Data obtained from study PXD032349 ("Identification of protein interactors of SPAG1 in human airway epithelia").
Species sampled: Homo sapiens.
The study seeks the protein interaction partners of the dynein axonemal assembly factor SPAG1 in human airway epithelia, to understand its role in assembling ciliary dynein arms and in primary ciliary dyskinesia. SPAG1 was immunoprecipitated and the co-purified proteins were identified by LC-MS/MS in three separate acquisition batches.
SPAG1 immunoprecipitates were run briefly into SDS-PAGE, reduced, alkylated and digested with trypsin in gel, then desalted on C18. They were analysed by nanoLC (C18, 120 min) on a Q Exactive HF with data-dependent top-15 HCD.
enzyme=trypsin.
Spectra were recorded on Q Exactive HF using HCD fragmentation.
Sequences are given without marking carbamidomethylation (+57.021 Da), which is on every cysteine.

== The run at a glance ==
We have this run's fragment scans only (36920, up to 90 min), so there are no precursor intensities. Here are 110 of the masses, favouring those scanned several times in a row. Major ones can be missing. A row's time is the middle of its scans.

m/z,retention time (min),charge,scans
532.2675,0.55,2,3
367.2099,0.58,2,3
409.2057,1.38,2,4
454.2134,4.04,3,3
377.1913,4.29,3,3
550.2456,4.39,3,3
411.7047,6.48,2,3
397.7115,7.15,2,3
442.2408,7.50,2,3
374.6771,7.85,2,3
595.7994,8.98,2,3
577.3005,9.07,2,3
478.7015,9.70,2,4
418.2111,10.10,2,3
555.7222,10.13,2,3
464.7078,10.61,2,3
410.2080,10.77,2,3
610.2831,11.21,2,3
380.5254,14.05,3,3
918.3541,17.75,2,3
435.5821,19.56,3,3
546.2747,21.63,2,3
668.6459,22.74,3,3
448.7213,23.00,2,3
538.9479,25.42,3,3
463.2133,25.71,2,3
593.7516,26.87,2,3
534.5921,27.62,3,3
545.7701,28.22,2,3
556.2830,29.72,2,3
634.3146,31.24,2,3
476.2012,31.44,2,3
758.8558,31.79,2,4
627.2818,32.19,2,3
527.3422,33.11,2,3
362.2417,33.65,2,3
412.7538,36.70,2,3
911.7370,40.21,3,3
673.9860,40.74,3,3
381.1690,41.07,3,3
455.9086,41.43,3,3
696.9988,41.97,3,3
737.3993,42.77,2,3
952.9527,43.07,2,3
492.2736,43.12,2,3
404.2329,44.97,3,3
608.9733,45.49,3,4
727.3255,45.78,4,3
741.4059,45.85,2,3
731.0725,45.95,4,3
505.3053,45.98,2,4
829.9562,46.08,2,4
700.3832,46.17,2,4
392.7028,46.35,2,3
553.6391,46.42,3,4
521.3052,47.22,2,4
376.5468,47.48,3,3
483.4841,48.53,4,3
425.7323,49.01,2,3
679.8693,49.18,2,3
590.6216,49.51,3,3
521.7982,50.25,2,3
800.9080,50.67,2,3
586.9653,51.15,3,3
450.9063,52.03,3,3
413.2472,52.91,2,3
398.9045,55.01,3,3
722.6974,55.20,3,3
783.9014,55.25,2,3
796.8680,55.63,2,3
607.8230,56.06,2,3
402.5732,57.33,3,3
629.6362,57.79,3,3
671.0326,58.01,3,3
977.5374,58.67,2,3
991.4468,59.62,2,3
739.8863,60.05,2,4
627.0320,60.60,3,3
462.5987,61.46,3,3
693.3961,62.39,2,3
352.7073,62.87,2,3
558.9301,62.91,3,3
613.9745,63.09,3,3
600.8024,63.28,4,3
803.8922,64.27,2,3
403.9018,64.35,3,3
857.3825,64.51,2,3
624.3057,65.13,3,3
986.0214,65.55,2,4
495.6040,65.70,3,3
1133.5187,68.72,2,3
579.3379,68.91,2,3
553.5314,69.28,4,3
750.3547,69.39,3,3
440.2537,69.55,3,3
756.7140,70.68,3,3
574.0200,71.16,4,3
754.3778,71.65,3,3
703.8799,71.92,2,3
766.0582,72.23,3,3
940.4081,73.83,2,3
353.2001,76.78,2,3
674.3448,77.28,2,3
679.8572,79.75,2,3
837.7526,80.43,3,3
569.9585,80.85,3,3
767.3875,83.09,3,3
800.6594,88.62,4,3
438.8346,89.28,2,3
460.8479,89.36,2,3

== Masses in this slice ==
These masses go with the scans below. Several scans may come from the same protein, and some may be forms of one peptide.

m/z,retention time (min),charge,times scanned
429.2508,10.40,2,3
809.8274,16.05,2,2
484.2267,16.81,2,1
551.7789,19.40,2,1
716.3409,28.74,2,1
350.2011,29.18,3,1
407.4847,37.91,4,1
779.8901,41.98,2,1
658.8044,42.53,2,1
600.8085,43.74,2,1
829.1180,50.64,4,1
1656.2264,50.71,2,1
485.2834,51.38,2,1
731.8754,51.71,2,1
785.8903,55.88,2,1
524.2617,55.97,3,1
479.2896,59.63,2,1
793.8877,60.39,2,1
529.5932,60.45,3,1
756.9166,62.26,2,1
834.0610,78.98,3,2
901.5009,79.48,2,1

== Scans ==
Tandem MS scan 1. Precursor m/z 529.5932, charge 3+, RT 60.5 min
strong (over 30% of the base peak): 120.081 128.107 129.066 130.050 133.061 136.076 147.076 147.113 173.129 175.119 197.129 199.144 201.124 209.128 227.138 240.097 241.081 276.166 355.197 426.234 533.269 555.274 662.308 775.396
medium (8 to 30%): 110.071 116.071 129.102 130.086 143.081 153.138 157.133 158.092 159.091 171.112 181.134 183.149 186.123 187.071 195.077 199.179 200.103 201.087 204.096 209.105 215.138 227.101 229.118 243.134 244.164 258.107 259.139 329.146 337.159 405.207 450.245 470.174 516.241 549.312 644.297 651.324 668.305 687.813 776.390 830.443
Explained peaks: 128.107 is a1 | 158.092 is y1-NH3 | 175.119 is y1 | 199.144 is a2 | 200.103 is int. AQ | 201.087 is int. AE | 209.128 is b2-H2O | 215.138 is int. LE-CO | 227.138 is b2 | 240.097 is int. EQ-H2O | 243.134 is int. LE | 258.107 is int. EQ | 259.139 is y2-NH3 | 276.166 is y2 | 329.146 is int. QAE | 355.197 is b3 | 405.207 is y3 | 426.234 is b4 | 516.241 is y4-NH3 | 533.269 is y4 | 555.274 is b5 | 644.297 is y5-H2O | 662.308 is y5 | 775.396 is y6
Proposed sequence: (+42.01)-LAQAEEQLEQETR (probable, 90%)
Source protein: Myosin-14 (MYH14, Q7Z406)

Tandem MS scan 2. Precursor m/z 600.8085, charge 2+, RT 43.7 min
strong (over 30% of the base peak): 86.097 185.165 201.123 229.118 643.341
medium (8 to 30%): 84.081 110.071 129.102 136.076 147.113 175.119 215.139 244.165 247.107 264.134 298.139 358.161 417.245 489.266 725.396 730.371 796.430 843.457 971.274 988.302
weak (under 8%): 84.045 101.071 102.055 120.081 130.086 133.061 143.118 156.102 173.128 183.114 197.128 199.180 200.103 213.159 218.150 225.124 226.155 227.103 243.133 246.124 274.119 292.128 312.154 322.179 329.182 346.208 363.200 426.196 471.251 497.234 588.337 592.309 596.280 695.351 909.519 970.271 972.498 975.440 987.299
Explained peaks: 84.045 is E-H2O immonium | 84.081 is K-NH3 immonium | 86.097 is L/I immonium | 101.071 is Q immonium | 102.055 is E immonium | 129.102 is y1-H2O | 130.086 is y1-NH3 | 147.113 is y1 | 200.103 is int. AQ | 201.123 is a2 | 215.139 is int. IE-CO | 218.150 is y2 | 225.124 is int. IE-H2O | 227.103 is int. PE | 229.118 is b2 | 243.133 is int. IE | 298.139 is int. PEA | 329.182 is y3-NH3 | 346.208 is y3 | 358.161 is b3 | 417.245 is y4 | 426.196 is int. PEAQ | 497.234 is int. PEAQA | 643.341 is y6 | 730.371 is y7 | 843.457 is y8 | 972.498 is y9
Proposed sequence: DIELSPEAQAK (secure, 99%)
Source protein: Monofunctional C1-tetrahydrofolate synthase, mitochondrial (MTHFD1L, Q6UB35)

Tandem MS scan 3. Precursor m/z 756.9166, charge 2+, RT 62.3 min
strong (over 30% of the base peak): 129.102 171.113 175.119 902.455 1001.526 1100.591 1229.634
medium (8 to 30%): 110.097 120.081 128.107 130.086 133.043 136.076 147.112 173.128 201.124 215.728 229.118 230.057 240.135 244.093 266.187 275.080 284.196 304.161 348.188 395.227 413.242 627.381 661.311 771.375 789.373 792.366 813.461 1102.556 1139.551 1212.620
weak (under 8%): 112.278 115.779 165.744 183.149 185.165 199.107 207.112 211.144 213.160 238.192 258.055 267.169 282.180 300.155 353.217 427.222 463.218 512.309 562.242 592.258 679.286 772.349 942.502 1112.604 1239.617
Explained peaks: 128.107 is a1 | 175.119 is y1 | 185.165 is int. VL-CO | 201.124 is int. EV-CO | 213.160 is int. VL | 229.118 is int. EV | 266.187 is b2-H2O | 267.169 is b2-NH3 | 284.196 is b2 | 304.161 is y2 | 395.227 is b3-H2O | 413.242 is b3 | 512.309 is b4 | 562.242 is y4 | 661.311 is y5 | 772.349 is y6-NH3 | 789.373 is y6 | 902.455 is y7 | 1001.526 is y8 | 1100.591 is y9 | 1212.620 is y10-NH3 | 1229.634 is y10
Proposed sequence: (+42.01)-LKEVVLQVEEER (probable, 85%)
Source protein: Myosin-14 (MYH14, Q7Z406)

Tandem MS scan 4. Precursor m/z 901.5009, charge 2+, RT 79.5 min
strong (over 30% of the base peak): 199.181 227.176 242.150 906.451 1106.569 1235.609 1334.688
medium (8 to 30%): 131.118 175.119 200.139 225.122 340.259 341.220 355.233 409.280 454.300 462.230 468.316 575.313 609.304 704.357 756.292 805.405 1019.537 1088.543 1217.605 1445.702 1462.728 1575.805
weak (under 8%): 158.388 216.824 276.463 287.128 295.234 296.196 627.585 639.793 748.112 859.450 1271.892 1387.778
Explained peaks: 175.119 is y1 | 199.181 is a2 | 227.176 is b2 | 242.150 is int. LQ | 340.259 is b3 | 341.220 is int. LQV | 355.233 is int. LLQ | 454.300 is int. LLQV | 462.230 is y4 | 468.316 is b4 | 575.313 is y5 | 609.304 is y11-H2O(2+) | 704.357 is y6 | 805.405 is y7 | 906.451 is y8 | 1019.537 is y9 | 1106.569 is y10 | 1217.605 is y11-H2O | 1235.609 is y11 | 1334.688 is y12 | 1445.702 is y13-NH3 | 1462.728 is y13 | 1575.805 is y14
Proposed sequence: LLLQVESLTTELSAER (secure, 99%)
Source protein: Myosin-14 (MYH14, Q7Z406)

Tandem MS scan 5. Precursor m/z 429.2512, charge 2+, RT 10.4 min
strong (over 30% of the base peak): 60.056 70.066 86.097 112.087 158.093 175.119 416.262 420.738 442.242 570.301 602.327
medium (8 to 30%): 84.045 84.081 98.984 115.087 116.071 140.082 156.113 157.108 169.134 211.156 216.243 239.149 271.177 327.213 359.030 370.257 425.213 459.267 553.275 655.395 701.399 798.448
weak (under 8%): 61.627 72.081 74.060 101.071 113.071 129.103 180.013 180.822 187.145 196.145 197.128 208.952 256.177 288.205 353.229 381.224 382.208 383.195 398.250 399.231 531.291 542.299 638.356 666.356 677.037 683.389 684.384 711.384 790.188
Explained peaks: 72.081 is V immonium | 84.045 is Q-NH3 immonium | 86.097 is L/I immonium | 101.071 is Q immonium | 112.087 is R-NH3 immonium | 157.108 is y1-H2O | 158.093 is y1-NH3 | 175.119 is y1 | 239.149 is b2-NH3 | 256.177 is b2 | 271.177 is y2-NH3 | 288.205 is y2 | 327.213 is b3 | 398.250 is y3-H2O | 416.262 is y3 | 420.738 is prec-NH3(2+) | 425.213 is b4-NH3 | 442.242 is b4 | 531.291 is y4 | 553.275 is b5-NH3 | 570.301 is b5 | 602.327 is y5 | 655.395 is a6 | 666.356 is b6-NH3 | 683.389 is b6 | 701.399 is y6
Proposed sequence: RVADQLR (secure, 99%)
Source protein: Myosin-14 (MYH14, Q7Z406)

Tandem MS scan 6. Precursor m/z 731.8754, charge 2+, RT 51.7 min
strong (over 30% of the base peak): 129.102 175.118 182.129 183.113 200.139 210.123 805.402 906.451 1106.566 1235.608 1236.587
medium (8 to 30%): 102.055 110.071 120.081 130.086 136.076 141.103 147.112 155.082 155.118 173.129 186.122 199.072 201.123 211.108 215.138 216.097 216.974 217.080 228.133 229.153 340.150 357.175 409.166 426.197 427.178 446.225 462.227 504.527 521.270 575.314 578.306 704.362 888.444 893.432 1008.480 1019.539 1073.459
Against scan 4, this peptide measures about 339.25 Da lighter. The peaks in common include scan 4's y4, y5, y6, y7, y8, y9, y10 and y11.
Explained peaks: 102.055 is E immonium | 173.129 is int. SL-CO | 175.118 is y1 | 183.113 is int. SL-H2O | 199.072 is int. ES-H2O | 200.139 is a2 | 201.123 is int. SL | 210.123 is b2-H2O | 211.108 is b2-NH3 | 215.138 is int. LT | 217.080 is int. ES | 228.133 is b2 | 340.150 is b3-NH3 | 357.175 is b3 | 426.197 is b4-H2O | 427.178 is b4-NH3 | 462.227 is y4 | 575.314 is y5 | 704.362 is y6 | 805.402 is y7 | 906.451 is y8 | 1019.539 is y9 | 1106.566 is y10 | 1235.608 is y11
Proposed sequence: QVESLTTELSAER (secure, 99%)
Source protein: Myosin-14 (MYH14, Q7Z406)

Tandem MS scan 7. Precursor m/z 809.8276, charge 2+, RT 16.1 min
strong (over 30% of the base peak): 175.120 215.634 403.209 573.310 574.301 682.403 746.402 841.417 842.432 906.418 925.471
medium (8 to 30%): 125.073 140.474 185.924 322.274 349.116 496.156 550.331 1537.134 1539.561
Explained peaks: no assignments
Proposed sequence: none found

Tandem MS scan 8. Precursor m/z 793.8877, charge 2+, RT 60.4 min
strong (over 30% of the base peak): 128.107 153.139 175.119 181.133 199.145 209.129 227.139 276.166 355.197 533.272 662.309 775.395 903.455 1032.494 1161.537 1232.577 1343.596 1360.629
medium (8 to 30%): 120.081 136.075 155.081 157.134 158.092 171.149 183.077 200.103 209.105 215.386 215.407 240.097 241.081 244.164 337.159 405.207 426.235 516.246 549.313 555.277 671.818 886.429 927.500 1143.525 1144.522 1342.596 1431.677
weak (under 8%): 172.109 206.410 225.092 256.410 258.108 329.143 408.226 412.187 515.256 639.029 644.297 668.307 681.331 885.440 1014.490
Same neutral mass as scan 1, in a different charge state and at about the same time. Recurring here: that scan's b4, b5, y1, y2, y3, y4, y5 and y6.
Explained peaks: 128.107 is a1 | 158.092 is y1-NH3 | 172.109 is int. AQ-CO | 175.119 is y1 | 199.145 is a2 | 200.103 is int. AQ | 209.129 is b2-H2O | 227.139 is b2 | 240.097 is int. EQ-H2O | 258.108 is int. EQ | 276.166 is y2 | 329.143 is int. QAE | 355.197 is b3 | 405.207 is y3 | 408.226 is b4-H2O | 426.235 is b4 | 515.256 is y4-H2O | 516.246 is y4-NH3 | 533.272 is y4 | 555.277 is b5 | 644.297 is y5-H2O | 662.309 is y5 | 671.818 is y11-H2O(2+) | 775.395 is y6 | 885.440 is y7-H2O | 886.429 is y7-NH3 | 903.455 is y7 | 1014.490 is y8-H2O | 1032.494 is y8 | 1143.525 is y9-H2O | 1144.522 is y9-H2O+i | 1161.537 is y9 | 1232.577 is y10 | 1343.596 is y11-NH3 | 1360.629 is y11 | 1431.677 is y12
Proposed sequence: (+42.01)-LAQAEEQLEQETR (probable, 90%)
Source protein: Myosin-14 (MYH14, Q7Z406)

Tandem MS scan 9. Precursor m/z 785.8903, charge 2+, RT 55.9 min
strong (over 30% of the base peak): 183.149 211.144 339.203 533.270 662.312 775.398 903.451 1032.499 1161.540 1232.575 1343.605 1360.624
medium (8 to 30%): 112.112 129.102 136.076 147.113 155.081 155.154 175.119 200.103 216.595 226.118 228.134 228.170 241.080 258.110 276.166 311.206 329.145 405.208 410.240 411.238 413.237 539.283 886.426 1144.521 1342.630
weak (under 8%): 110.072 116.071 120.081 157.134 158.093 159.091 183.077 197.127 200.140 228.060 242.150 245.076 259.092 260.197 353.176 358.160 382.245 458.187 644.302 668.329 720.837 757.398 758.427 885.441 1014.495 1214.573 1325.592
Relative to scan 1, the neutral mass is about 15.99 Da lighter. Recurring here: that scan's y1, y2, y3, y4, y5 and y6. Moved by the same mass: scan 1's b2 to 211.144, b3 to 339.203, b4 to 410.240, b5 to 539.283.
Explained peaks: 112.112 is a1 | 158.093 is y1-NH3 | 175.119 is y1 | 183.149 is a2 | 200.103 is int. AQ | 211.144 is b2 | 241.080 is int. EE-H2O | 242.150 is int. QL | 258.110 is int. EQ | 259.092 is int. EE | 276.166 is y2 | 311.206 is a3 | 329.145 is int. QAE | 339.203 is b3 | 382.245 is a4 | 405.208 is y3 | 410.240 is b4 | 458.187 is int. QAEE | 533.270 is y4 | 539.283 is b5 | 644.302 is y5-H2O | 662.312 is y5 | 668.329 is b6 | 775.398 is y6 | 885.441 is y7-H2O | 886.426 is y7-NH3 | 903.451 is y7 | 1014.495 is y8-H2O | 1032.499 is y8 | 1144.521 is y9-NH3 | 1161.540 is y9 | 1214.573 is y10-H2O | 1232.575 is y10 | 1342.630 is y11-H2O | 1343.605 is y11-NH3 | 1360.624 is y11
Proposed sequence: (+26.02)-LAQAEEQLEQETR (probable, 90%)
Source protein: Myosin-14 (MYH14, Q7Z406)

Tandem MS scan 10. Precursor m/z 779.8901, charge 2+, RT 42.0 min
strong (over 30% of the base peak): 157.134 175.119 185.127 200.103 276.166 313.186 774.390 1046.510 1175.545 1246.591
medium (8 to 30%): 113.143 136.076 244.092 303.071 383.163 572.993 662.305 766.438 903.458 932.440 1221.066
Relative to scan 9, the neutral mass is about 12.00 Da lighter. The peaks in common include scan 9's y1, y2, y5 and y7.
Explained peaks: 157.134 is a2 | 175.119 is y1 | 185.127 is b2 | 200.103 is int. AQ | 276.166 is y2 | 313.186 is b3 | 662.305 is y5 | 903.458 is y7 | 1046.510 is y8 | 1175.545 is y9 | 1246.591 is y10
Proposed sequence: LAQAEE(+14.02)QLEQETR (probable, 90%)
Source protein: Myosin-14 (MYH14, Q7Z406)

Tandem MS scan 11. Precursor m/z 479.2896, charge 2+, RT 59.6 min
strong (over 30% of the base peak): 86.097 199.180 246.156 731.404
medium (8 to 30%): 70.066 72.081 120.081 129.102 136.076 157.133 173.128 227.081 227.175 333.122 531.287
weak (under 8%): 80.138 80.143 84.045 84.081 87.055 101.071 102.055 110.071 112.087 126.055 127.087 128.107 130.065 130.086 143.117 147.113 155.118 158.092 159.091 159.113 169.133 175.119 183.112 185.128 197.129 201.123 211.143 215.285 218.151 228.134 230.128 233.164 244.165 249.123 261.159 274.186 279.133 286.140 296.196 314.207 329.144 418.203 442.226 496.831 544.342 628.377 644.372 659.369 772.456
Explained peaks: 86.097 is L/I immonium | 112.087 is R-NH3 immonium | 158.092 is y1-NH3 | 173.128 is int. IS-CO | 175.119 is y1 | 183.112 is int. IS-H2O | 199.180 is a2 | 201.123 is int. IS | 227.175 is b2 | 246.156 is y2 | 286.140 is int. LGD | 296.196 is b3-H2O | 314.207 is b3 | 418.203 is y4 | 531.287 is y5 | 644.372 is y6 | 731.404 is y7
Proposed sequence: LISILGDAR (secure, 99%)
Source protein: Leucine-rich repeat-containing protein 49 (LRRC49, Q8IUZ0)

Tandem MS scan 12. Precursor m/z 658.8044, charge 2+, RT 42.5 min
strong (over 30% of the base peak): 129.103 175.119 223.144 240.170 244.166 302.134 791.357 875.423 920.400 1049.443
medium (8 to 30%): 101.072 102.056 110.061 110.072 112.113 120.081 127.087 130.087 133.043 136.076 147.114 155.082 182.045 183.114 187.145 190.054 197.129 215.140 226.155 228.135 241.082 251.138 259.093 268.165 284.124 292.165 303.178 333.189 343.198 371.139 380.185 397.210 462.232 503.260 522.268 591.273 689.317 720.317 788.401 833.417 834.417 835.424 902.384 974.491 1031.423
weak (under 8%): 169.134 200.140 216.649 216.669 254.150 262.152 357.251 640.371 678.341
Explained peaks: 101.072 is Q immonium | 102.056 is E immonium | 127.087 is a1 | 155.082 is b1 | 175.119 is y1 | 240.170 is a2 | 251.138 is b2-NH3 | 262.152 is y2 | 268.165 is b2 | 333.189 is y3 | 380.185 is b3-NH3 | 397.210 is b3 | 462.232 is y4 | 591.273 is y5 | 720.317 is y6 | 791.357 is y7 | 902.384 is y8-H2O | 920.400 is y8 | 1031.423 is y9-H2O | 1049.443 is y9
Proposed sequence: (+26.02)-QLEEAEEEASR (probable, 85%)
Source protein: Myosin-14 (MYH14, Q7Z406)

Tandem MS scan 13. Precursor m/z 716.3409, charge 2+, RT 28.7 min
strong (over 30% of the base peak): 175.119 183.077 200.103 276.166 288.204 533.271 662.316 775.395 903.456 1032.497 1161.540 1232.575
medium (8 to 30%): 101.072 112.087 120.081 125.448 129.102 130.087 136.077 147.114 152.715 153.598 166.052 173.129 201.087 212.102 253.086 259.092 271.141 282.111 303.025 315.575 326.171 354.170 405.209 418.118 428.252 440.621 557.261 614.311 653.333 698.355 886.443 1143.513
Compared with scan 10, the neutral mass is about 127.10 Da lighter. Shared peaks include scan 10's y1, y2, y5 and y7.
Explained peaks: 101.072 is Q immonium | 112.087 is R-NH3 immonium | 175.119 is y1 | 183.077 is b2-NH3 | 200.103 is b2 | 201.087 is int. AE | 259.092 is int. EE | 271.141 is b3 | 276.166 is y2 | 405.209 is y3 | 533.271 is y4 | 662.316 is y5 | 775.395 is y6 | 903.456 is y7 | 1032.497 is y8 | 1161.540 is y9 | 1232.575 is y10
Proposed sequence: AQAEEQLEQETR (secure, 99%)
Source protein: Myosin-14 (MYH14, Q7Z406)

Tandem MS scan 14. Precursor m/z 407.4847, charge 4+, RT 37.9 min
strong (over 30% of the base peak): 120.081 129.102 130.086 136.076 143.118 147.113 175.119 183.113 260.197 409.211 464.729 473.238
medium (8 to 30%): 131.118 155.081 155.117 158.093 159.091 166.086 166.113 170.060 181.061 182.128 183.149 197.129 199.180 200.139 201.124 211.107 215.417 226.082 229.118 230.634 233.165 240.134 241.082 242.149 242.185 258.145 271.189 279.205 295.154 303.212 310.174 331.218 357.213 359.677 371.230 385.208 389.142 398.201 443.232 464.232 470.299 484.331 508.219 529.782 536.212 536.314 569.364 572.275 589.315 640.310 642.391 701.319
Explained peaks: 158.093 is y1-NH3 | 166.113 is y2(2+) | 175.119 is y1 | 230.634 is y3(2+) | 242.185 is b2 | 295.154 is y4(2+) | 331.218 is y2 | 357.213 is int. KEV | 359.677 is y5(2+) | 371.230 is b3 | 409.211 is y6(2+) | 443.232 is y3-NH3 | 464.232 is y7-H2O(2+) | 464.729 is y7-NH3(2+) | 470.299 is b4 | 473.238 is y7(2+) | 529.782 is y8(2+) | 569.364 is b5 | 572.275 is y4-NH3 | 589.315 is y4 | 701.319 is y5-NH3
Proposed sequence: LKEVVLQVEEERR (secure, 99%)
Source protein: Myosin-14 (MYH14, Q7Z406)

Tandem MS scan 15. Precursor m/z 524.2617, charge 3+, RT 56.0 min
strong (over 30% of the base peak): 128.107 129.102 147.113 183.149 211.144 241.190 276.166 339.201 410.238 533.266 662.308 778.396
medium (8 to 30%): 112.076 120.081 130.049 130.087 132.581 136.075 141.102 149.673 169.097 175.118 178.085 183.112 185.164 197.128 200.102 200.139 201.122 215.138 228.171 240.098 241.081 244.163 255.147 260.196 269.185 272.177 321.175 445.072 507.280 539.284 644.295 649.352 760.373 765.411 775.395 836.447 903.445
Same neutral mass as scan 9, at another charge and at about the same time. Recurring here: scan 9's b4, b5, y1, y2, y4, y5, y6 and y7.
Explained peaks: 175.118 is y1 | 183.149 is a2 | 211.144 is b2 | 276.166 is y2 | 339.201 is b3 | 410.238 is b4 | 533.266 is y4 | 539.284 is b5 | 644.295 is y5-H2O | 662.308 is y5 | 775.395 is y6 | 903.445 is y7
Proposed sequence: (+26.02)-LAQAEEQLEQETR (probable, 90%)
Source protein: Myosin-14 (MYH14, Q7Z406)

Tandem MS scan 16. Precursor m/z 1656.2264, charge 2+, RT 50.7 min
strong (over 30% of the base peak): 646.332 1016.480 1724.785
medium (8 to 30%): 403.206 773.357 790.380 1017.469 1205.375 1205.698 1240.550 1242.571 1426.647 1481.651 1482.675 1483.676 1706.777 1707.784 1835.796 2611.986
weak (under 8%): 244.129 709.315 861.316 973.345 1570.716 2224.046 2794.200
Explained peaks: 244.129 is y2 | 403.206 is int. PPAH | 646.332 is y6 | 773.357 is y8-NH3 | 790.380 is y8 | 1016.480 is y10 | 1242.571 is y12 | 1426.647 is y14 | 1483.676 is y15 | 1570.716 is y16 | 1706.777 is y18-H2O | 1707.784 is y18-H2O+i | 1724.785 is y18 | 1835.796 is y19-NH3
Proposed sequence: LEEGVASDEEAEEAQPGSGPSPEPEGSPPAHPQ (probable, 90%)
Source protein: Myosin-14 (MYH14, Q7Z406)

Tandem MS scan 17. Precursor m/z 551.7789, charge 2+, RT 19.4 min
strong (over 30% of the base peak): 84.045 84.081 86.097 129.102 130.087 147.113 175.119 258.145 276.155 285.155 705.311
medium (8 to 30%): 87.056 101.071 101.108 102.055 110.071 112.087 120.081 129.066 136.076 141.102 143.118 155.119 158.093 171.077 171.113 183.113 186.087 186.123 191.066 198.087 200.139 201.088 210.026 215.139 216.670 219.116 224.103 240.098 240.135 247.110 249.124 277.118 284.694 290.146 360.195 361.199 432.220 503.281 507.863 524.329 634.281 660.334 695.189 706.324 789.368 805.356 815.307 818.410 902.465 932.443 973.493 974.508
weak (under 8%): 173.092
Explained peaks: 84.045 is E-H2O immonium | 86.097 is L/I immonium | 87.056 is N immonium | 102.055 is E immonium | 112.087 is R-NH3 immonium | 143.118 is a2 | 158.093 is y1-NH3 | 171.113 is b2 | 175.119 is y1 | 285.155 is b3 | 290.146 is y2 | 634.281 is y5 | 705.311 is y6 | 818.410 is y7 | 932.443 is y8
Proposed sequence: VANIATNEDR (secure, 99%)
Source protein: Leucine-rich repeat-containing protein 49 (LRRC49, Q8IUZ0)

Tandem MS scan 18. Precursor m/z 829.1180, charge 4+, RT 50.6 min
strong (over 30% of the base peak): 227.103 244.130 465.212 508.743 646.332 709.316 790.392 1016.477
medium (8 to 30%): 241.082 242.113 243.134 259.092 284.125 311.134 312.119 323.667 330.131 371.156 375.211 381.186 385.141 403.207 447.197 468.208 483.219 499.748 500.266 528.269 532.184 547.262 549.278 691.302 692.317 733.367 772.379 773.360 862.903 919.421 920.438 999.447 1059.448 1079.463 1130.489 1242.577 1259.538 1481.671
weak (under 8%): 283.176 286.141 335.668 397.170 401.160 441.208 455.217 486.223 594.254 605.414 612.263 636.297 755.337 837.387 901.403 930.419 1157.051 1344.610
Explained peaks: 227.103 is y2-NH3 | 241.082 is int. EE-H2O | 242.113 is int. PGS | 243.134 is b2 | 244.130 is y2 | 259.092 is int. EE | 284.125 is int. PEG | 286.141 is int. EGV | 312.119 is int. EEA-H2O | 323.667 is y6(2+) | 330.131 is int. EEA | 371.156 is int. PEGS | 381.186 is y3 | 403.207 is int. PPAH | 468.208 is int. PEGSP | 483.219 is int. PGSGPS | 499.748 is y10-H2O(2+) | 500.266 is int. PPAHP | 508.743 is y10(2+) | 528.269 is b5 | 549.278 is y5 | 646.332 is y6 | 733.367 is y7 | 772.379 is y8-H2O | 773.360 is y8-NH3 | 790.392 is y8 | 862.903 is y18(2+) | 901.403 is y9-H2O | 919.421 is y9 | 930.419 is b9 | 999.447 is y10-NH3 | 1016.477 is y10 | 1059.448 is b10 | 1130.489 is b11 | 1242.577 is y12 | 1259.538 is b12
Proposed sequence: LEEGVASDEEAEEAQPGSGPSPEPEGSPPAHPQ at M+2 (secure, 98%)
Source protein: Myosin-14 (MYH14, Q7Z406)

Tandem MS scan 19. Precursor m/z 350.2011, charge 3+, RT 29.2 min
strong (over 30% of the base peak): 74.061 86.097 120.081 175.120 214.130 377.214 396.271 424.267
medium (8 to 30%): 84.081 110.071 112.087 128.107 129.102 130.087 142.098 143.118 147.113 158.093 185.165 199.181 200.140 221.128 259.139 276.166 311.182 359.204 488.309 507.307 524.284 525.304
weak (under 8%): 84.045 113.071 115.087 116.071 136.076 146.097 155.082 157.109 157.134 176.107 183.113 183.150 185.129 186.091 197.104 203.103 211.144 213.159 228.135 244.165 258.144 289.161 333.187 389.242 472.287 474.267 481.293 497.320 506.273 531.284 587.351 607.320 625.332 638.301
Explained peaks: 74.061 is T immonium | 86.097 is L/I immonium | 112.087 is R-NH3 immonium | 120.081 is F immonium | 155.082 is int. GP | 157.109 is y1-H2O | 158.093 is y1-NH3 | 175.120 is y1 | 183.150 is int. PL-CO | 197.104 is b2-NH3 | 203.103 is int. TT | 211.144 is int. PL | 214.130 is b2 | 259.139 is y2-NH3 | 276.166 is y2 | 311.182 is b3 | 359.204 is y3-H2O | 377.214 is y3 | 396.271 is a4 | 424.267 is b4 | 506.273 is y4-H2O | 507.307 is b5-H2O | 524.284 is y4 | 607.320 is y5-H2O | 625.332 is y5
Proposed sequence: RGPLTFTTR (secure, 99%)
Source protein: Myosin-14 (MYH14, Q7Z406)

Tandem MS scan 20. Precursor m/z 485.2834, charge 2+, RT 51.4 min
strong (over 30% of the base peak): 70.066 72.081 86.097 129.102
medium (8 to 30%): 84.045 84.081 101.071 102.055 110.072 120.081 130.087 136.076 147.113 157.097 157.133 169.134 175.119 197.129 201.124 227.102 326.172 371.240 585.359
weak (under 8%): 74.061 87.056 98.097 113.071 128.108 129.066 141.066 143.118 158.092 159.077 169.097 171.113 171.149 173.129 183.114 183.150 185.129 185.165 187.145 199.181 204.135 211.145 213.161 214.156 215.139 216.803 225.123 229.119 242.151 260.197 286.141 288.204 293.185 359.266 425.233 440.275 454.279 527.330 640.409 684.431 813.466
Explained peaks: 70.066 is P immonium | 72.081 is V immonium | 84.045 is E-H2O immonium | 84.081 is K-NH3 immonium | 86.097 is L/I immonium | 102.055 is E immonium | 129.102 is a2 | 130.087 is y1-NH3 | 147.113 is y1 | 157.097 is b2 | 169.134 is int. VP-CO | 185.165 is int. VI-CO | 197.129 is int. VP | 201.124 is int. VE-CO | 213.161 is int. VI | 227.102 is int. PE | 229.119 is int. VE | 260.197 is y2 | 286.141 is b3 | 293.185 is y5(2+) | 326.172 is int. EVP | 359.266 is y3 | 585.359 is y5 | 684.431 is y6 | 813.466 is y7
Proposed sequence: GVEVPEVIK (secure, 98%)
Source protein: Dual oxidase 1 (DUOX1, Q9NRD9)

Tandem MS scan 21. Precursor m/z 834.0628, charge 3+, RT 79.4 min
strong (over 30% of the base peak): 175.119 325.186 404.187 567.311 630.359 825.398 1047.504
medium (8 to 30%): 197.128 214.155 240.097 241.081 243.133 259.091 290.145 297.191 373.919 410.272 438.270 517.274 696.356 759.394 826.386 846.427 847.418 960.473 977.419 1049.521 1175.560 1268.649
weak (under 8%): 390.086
Explained peaks: 175.119 is y1 | 197.128 is b2 | 241.081 is int. EE-H2O | 243.133 is int. LE | 259.091 is int. EE | 290.145 is y2 | 297.191 is a3 | 325.186 is b3 | 404.187 is y3 | 410.272 is a4 | 438.270 is b4 | 517.274 is y4 | 567.311 is b5 | 630.359 is y5 | 696.356 is b6 | 759.394 is y6 | 825.398 is b7 | 846.427 is y7 | 960.473 is y8 | 1047.504 is y9 | 1049.521 is b9-H2O | 1175.560 is y10
Proposed sequence: (+26.02)-LGQLEEELEEEQSNSELLNDR (probable, 90%)
Source protein: Myosin-14 (MYH14, Q7Z406)

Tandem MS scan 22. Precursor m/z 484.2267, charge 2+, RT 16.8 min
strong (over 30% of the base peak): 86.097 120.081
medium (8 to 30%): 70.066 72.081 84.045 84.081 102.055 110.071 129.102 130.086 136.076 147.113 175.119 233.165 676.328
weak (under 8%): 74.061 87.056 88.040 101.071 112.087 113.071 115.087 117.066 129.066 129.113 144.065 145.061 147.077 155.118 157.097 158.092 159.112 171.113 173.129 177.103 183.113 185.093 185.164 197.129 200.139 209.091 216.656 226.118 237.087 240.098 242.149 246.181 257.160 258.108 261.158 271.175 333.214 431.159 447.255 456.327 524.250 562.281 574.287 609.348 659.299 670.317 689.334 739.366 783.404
Explained peaks: 72.081 is V immonium | 84.081 is K-NH3 immonium | 87.056 is N immonium | 88.040 is D immonium | 117.066 is a2 | 120.081 is F immonium | 129.102 is y1-H2O | 130.086 is y1-NH3 | 145.061 is b2 | 147.113 is y1 | 246.181 is y2 | 333.214 is y3 | 447.255 is y4 | 562.281 is y5 | 659.299 is y6-NH3 | 676.328 is y6
Proposed sequence: SGFNDNSVK (secure, 99%)
Source protein: 5'-3' exoribonuclease 1 (XRN1, Q8IZH2)

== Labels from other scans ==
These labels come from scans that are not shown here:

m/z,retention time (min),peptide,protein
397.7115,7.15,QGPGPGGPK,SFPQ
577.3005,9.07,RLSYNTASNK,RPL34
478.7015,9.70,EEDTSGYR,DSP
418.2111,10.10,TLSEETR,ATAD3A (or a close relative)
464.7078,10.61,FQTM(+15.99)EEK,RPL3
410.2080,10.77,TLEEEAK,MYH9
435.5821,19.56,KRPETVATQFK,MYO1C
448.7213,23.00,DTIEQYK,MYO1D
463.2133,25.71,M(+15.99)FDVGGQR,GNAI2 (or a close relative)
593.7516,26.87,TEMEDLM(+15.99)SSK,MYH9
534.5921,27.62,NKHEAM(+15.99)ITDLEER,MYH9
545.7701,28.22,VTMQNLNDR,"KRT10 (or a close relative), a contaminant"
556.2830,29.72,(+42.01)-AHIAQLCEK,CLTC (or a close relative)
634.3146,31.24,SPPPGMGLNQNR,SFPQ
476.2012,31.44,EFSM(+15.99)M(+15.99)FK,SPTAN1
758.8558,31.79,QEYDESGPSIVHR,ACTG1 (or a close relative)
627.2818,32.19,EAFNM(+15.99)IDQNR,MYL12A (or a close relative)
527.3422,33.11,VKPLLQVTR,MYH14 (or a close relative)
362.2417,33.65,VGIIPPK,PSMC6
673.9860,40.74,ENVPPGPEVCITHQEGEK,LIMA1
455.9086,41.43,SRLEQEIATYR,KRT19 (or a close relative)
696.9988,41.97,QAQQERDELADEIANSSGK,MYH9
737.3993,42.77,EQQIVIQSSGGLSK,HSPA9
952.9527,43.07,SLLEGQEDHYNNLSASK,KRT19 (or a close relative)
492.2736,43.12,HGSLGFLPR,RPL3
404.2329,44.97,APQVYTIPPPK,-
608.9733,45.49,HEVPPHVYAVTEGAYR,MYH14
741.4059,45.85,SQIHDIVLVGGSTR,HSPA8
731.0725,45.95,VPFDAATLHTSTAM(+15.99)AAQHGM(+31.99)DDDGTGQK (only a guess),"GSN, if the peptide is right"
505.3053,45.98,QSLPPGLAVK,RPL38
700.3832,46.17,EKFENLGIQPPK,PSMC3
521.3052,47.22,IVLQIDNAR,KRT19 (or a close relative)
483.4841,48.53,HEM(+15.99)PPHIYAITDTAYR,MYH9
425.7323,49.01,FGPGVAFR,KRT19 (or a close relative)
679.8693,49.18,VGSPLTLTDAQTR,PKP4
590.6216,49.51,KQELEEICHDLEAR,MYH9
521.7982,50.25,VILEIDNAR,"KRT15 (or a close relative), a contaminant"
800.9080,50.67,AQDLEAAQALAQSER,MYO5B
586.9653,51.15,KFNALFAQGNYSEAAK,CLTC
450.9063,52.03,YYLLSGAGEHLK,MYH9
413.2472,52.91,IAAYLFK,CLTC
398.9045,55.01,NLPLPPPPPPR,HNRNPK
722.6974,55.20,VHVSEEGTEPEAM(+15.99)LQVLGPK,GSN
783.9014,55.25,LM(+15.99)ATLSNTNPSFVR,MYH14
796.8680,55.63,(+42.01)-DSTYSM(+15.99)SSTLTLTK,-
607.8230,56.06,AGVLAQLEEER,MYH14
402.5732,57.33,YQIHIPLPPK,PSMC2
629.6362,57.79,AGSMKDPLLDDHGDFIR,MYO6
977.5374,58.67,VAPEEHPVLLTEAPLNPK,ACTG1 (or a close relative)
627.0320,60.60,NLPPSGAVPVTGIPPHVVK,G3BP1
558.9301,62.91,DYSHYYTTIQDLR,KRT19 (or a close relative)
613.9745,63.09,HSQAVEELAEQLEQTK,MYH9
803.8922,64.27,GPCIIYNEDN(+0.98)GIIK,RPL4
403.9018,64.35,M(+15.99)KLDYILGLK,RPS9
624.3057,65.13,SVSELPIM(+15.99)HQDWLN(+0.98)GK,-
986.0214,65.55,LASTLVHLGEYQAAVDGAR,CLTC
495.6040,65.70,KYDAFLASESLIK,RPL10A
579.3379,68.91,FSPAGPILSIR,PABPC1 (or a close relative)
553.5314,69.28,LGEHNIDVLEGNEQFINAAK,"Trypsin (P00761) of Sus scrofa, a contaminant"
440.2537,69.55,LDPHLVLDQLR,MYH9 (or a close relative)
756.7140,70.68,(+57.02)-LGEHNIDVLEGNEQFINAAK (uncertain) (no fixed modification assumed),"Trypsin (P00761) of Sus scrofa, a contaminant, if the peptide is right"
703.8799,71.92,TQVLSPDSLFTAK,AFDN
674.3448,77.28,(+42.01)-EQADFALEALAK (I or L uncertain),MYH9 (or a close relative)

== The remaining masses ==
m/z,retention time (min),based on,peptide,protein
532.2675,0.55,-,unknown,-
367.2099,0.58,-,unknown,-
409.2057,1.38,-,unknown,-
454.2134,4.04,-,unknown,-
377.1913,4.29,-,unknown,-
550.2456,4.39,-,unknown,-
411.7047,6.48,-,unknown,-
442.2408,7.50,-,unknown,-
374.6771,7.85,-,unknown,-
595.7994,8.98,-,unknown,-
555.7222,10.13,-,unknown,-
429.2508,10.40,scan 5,RVADQLR,MYH14
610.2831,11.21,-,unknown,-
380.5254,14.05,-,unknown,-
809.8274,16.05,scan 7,unknown,-
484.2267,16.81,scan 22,SGFNDNSVK,XRN1
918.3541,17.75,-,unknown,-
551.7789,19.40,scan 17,VANIATNEDR,LRRC49
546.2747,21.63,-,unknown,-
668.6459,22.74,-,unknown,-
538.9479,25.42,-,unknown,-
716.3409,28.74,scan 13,AQAEEQLEQETR,MYH14
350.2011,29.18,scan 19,RGPLTFTTR,MYH14
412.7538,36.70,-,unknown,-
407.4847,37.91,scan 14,LKEVVLQVEEERR,MYH14
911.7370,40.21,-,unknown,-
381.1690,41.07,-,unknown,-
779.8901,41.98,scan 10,LAQAEE(+14.02)QLEQETR,MYH14
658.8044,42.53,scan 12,(+26.02)-QLEEAEEEASR,MYH14
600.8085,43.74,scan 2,DIELSPEAQAK,MTHFD1L
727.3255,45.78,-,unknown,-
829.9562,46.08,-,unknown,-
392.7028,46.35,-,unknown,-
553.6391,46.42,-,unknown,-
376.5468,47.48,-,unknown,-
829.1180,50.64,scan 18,LEEGVASDEEAEEAQPGSGPSPEPEGSPPAHPQ at M+2,MYH14
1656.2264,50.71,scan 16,LEEGVASDEEAEEAQPGSGPSPEPEGSPPAHPQ,MYH14
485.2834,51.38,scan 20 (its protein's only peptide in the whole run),GVEVPEVIK,DUOX1 (rests on one peptide)
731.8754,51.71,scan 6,QVESLTTELSAER,MYH14
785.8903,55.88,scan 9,(+26.02)-LAQAEEQLEQETR,MYH14
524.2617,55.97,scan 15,(+26.02)-LAQAEEQLEQETR,MYH14
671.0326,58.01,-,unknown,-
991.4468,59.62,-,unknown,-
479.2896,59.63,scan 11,LISILGDAR,LRRC49
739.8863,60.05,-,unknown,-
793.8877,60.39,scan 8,(+42.01)-LAQAEEQLEQETR,MYH14
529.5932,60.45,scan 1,(+42.01)-LAQAEEQLEQETR,MYH14
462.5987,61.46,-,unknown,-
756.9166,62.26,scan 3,(+42.01)-LKEVVLQVEEER,MYH14
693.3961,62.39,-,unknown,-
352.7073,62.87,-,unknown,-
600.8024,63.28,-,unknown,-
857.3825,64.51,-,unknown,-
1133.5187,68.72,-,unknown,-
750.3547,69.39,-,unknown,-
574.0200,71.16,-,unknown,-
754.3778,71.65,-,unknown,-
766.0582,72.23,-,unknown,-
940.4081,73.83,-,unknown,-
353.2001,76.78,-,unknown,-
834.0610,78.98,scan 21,(+26.02)-LGQLEEELEEEQSNSELLNDR,MYH14
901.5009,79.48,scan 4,LLLQVESLTTELSAER,MYH14
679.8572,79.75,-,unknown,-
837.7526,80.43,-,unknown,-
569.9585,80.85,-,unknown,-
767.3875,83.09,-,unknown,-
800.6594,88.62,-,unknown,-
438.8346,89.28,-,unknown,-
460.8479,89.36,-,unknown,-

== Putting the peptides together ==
- Scans 1, 3, 4, 5, 6, 8, 9, 10, 12, 13, 14, 15, 16, 18, 19 and 21: 11 peptides of Myosin-14 (MYH14, Q7Z406). These scans cover residues 1755-1775, 1779-1794, 1840-1852, 1868-1886, 1902-1912, 1947-1955 and 1963-1995 of its 1995 residues.
- Scans 11 and 17: 2 peptides of Leucine-rich repeat-containing protein 49 (LRRC49, Q8IUZ0). These scans cover residues 356-365 and 560-568 of its 686 residues.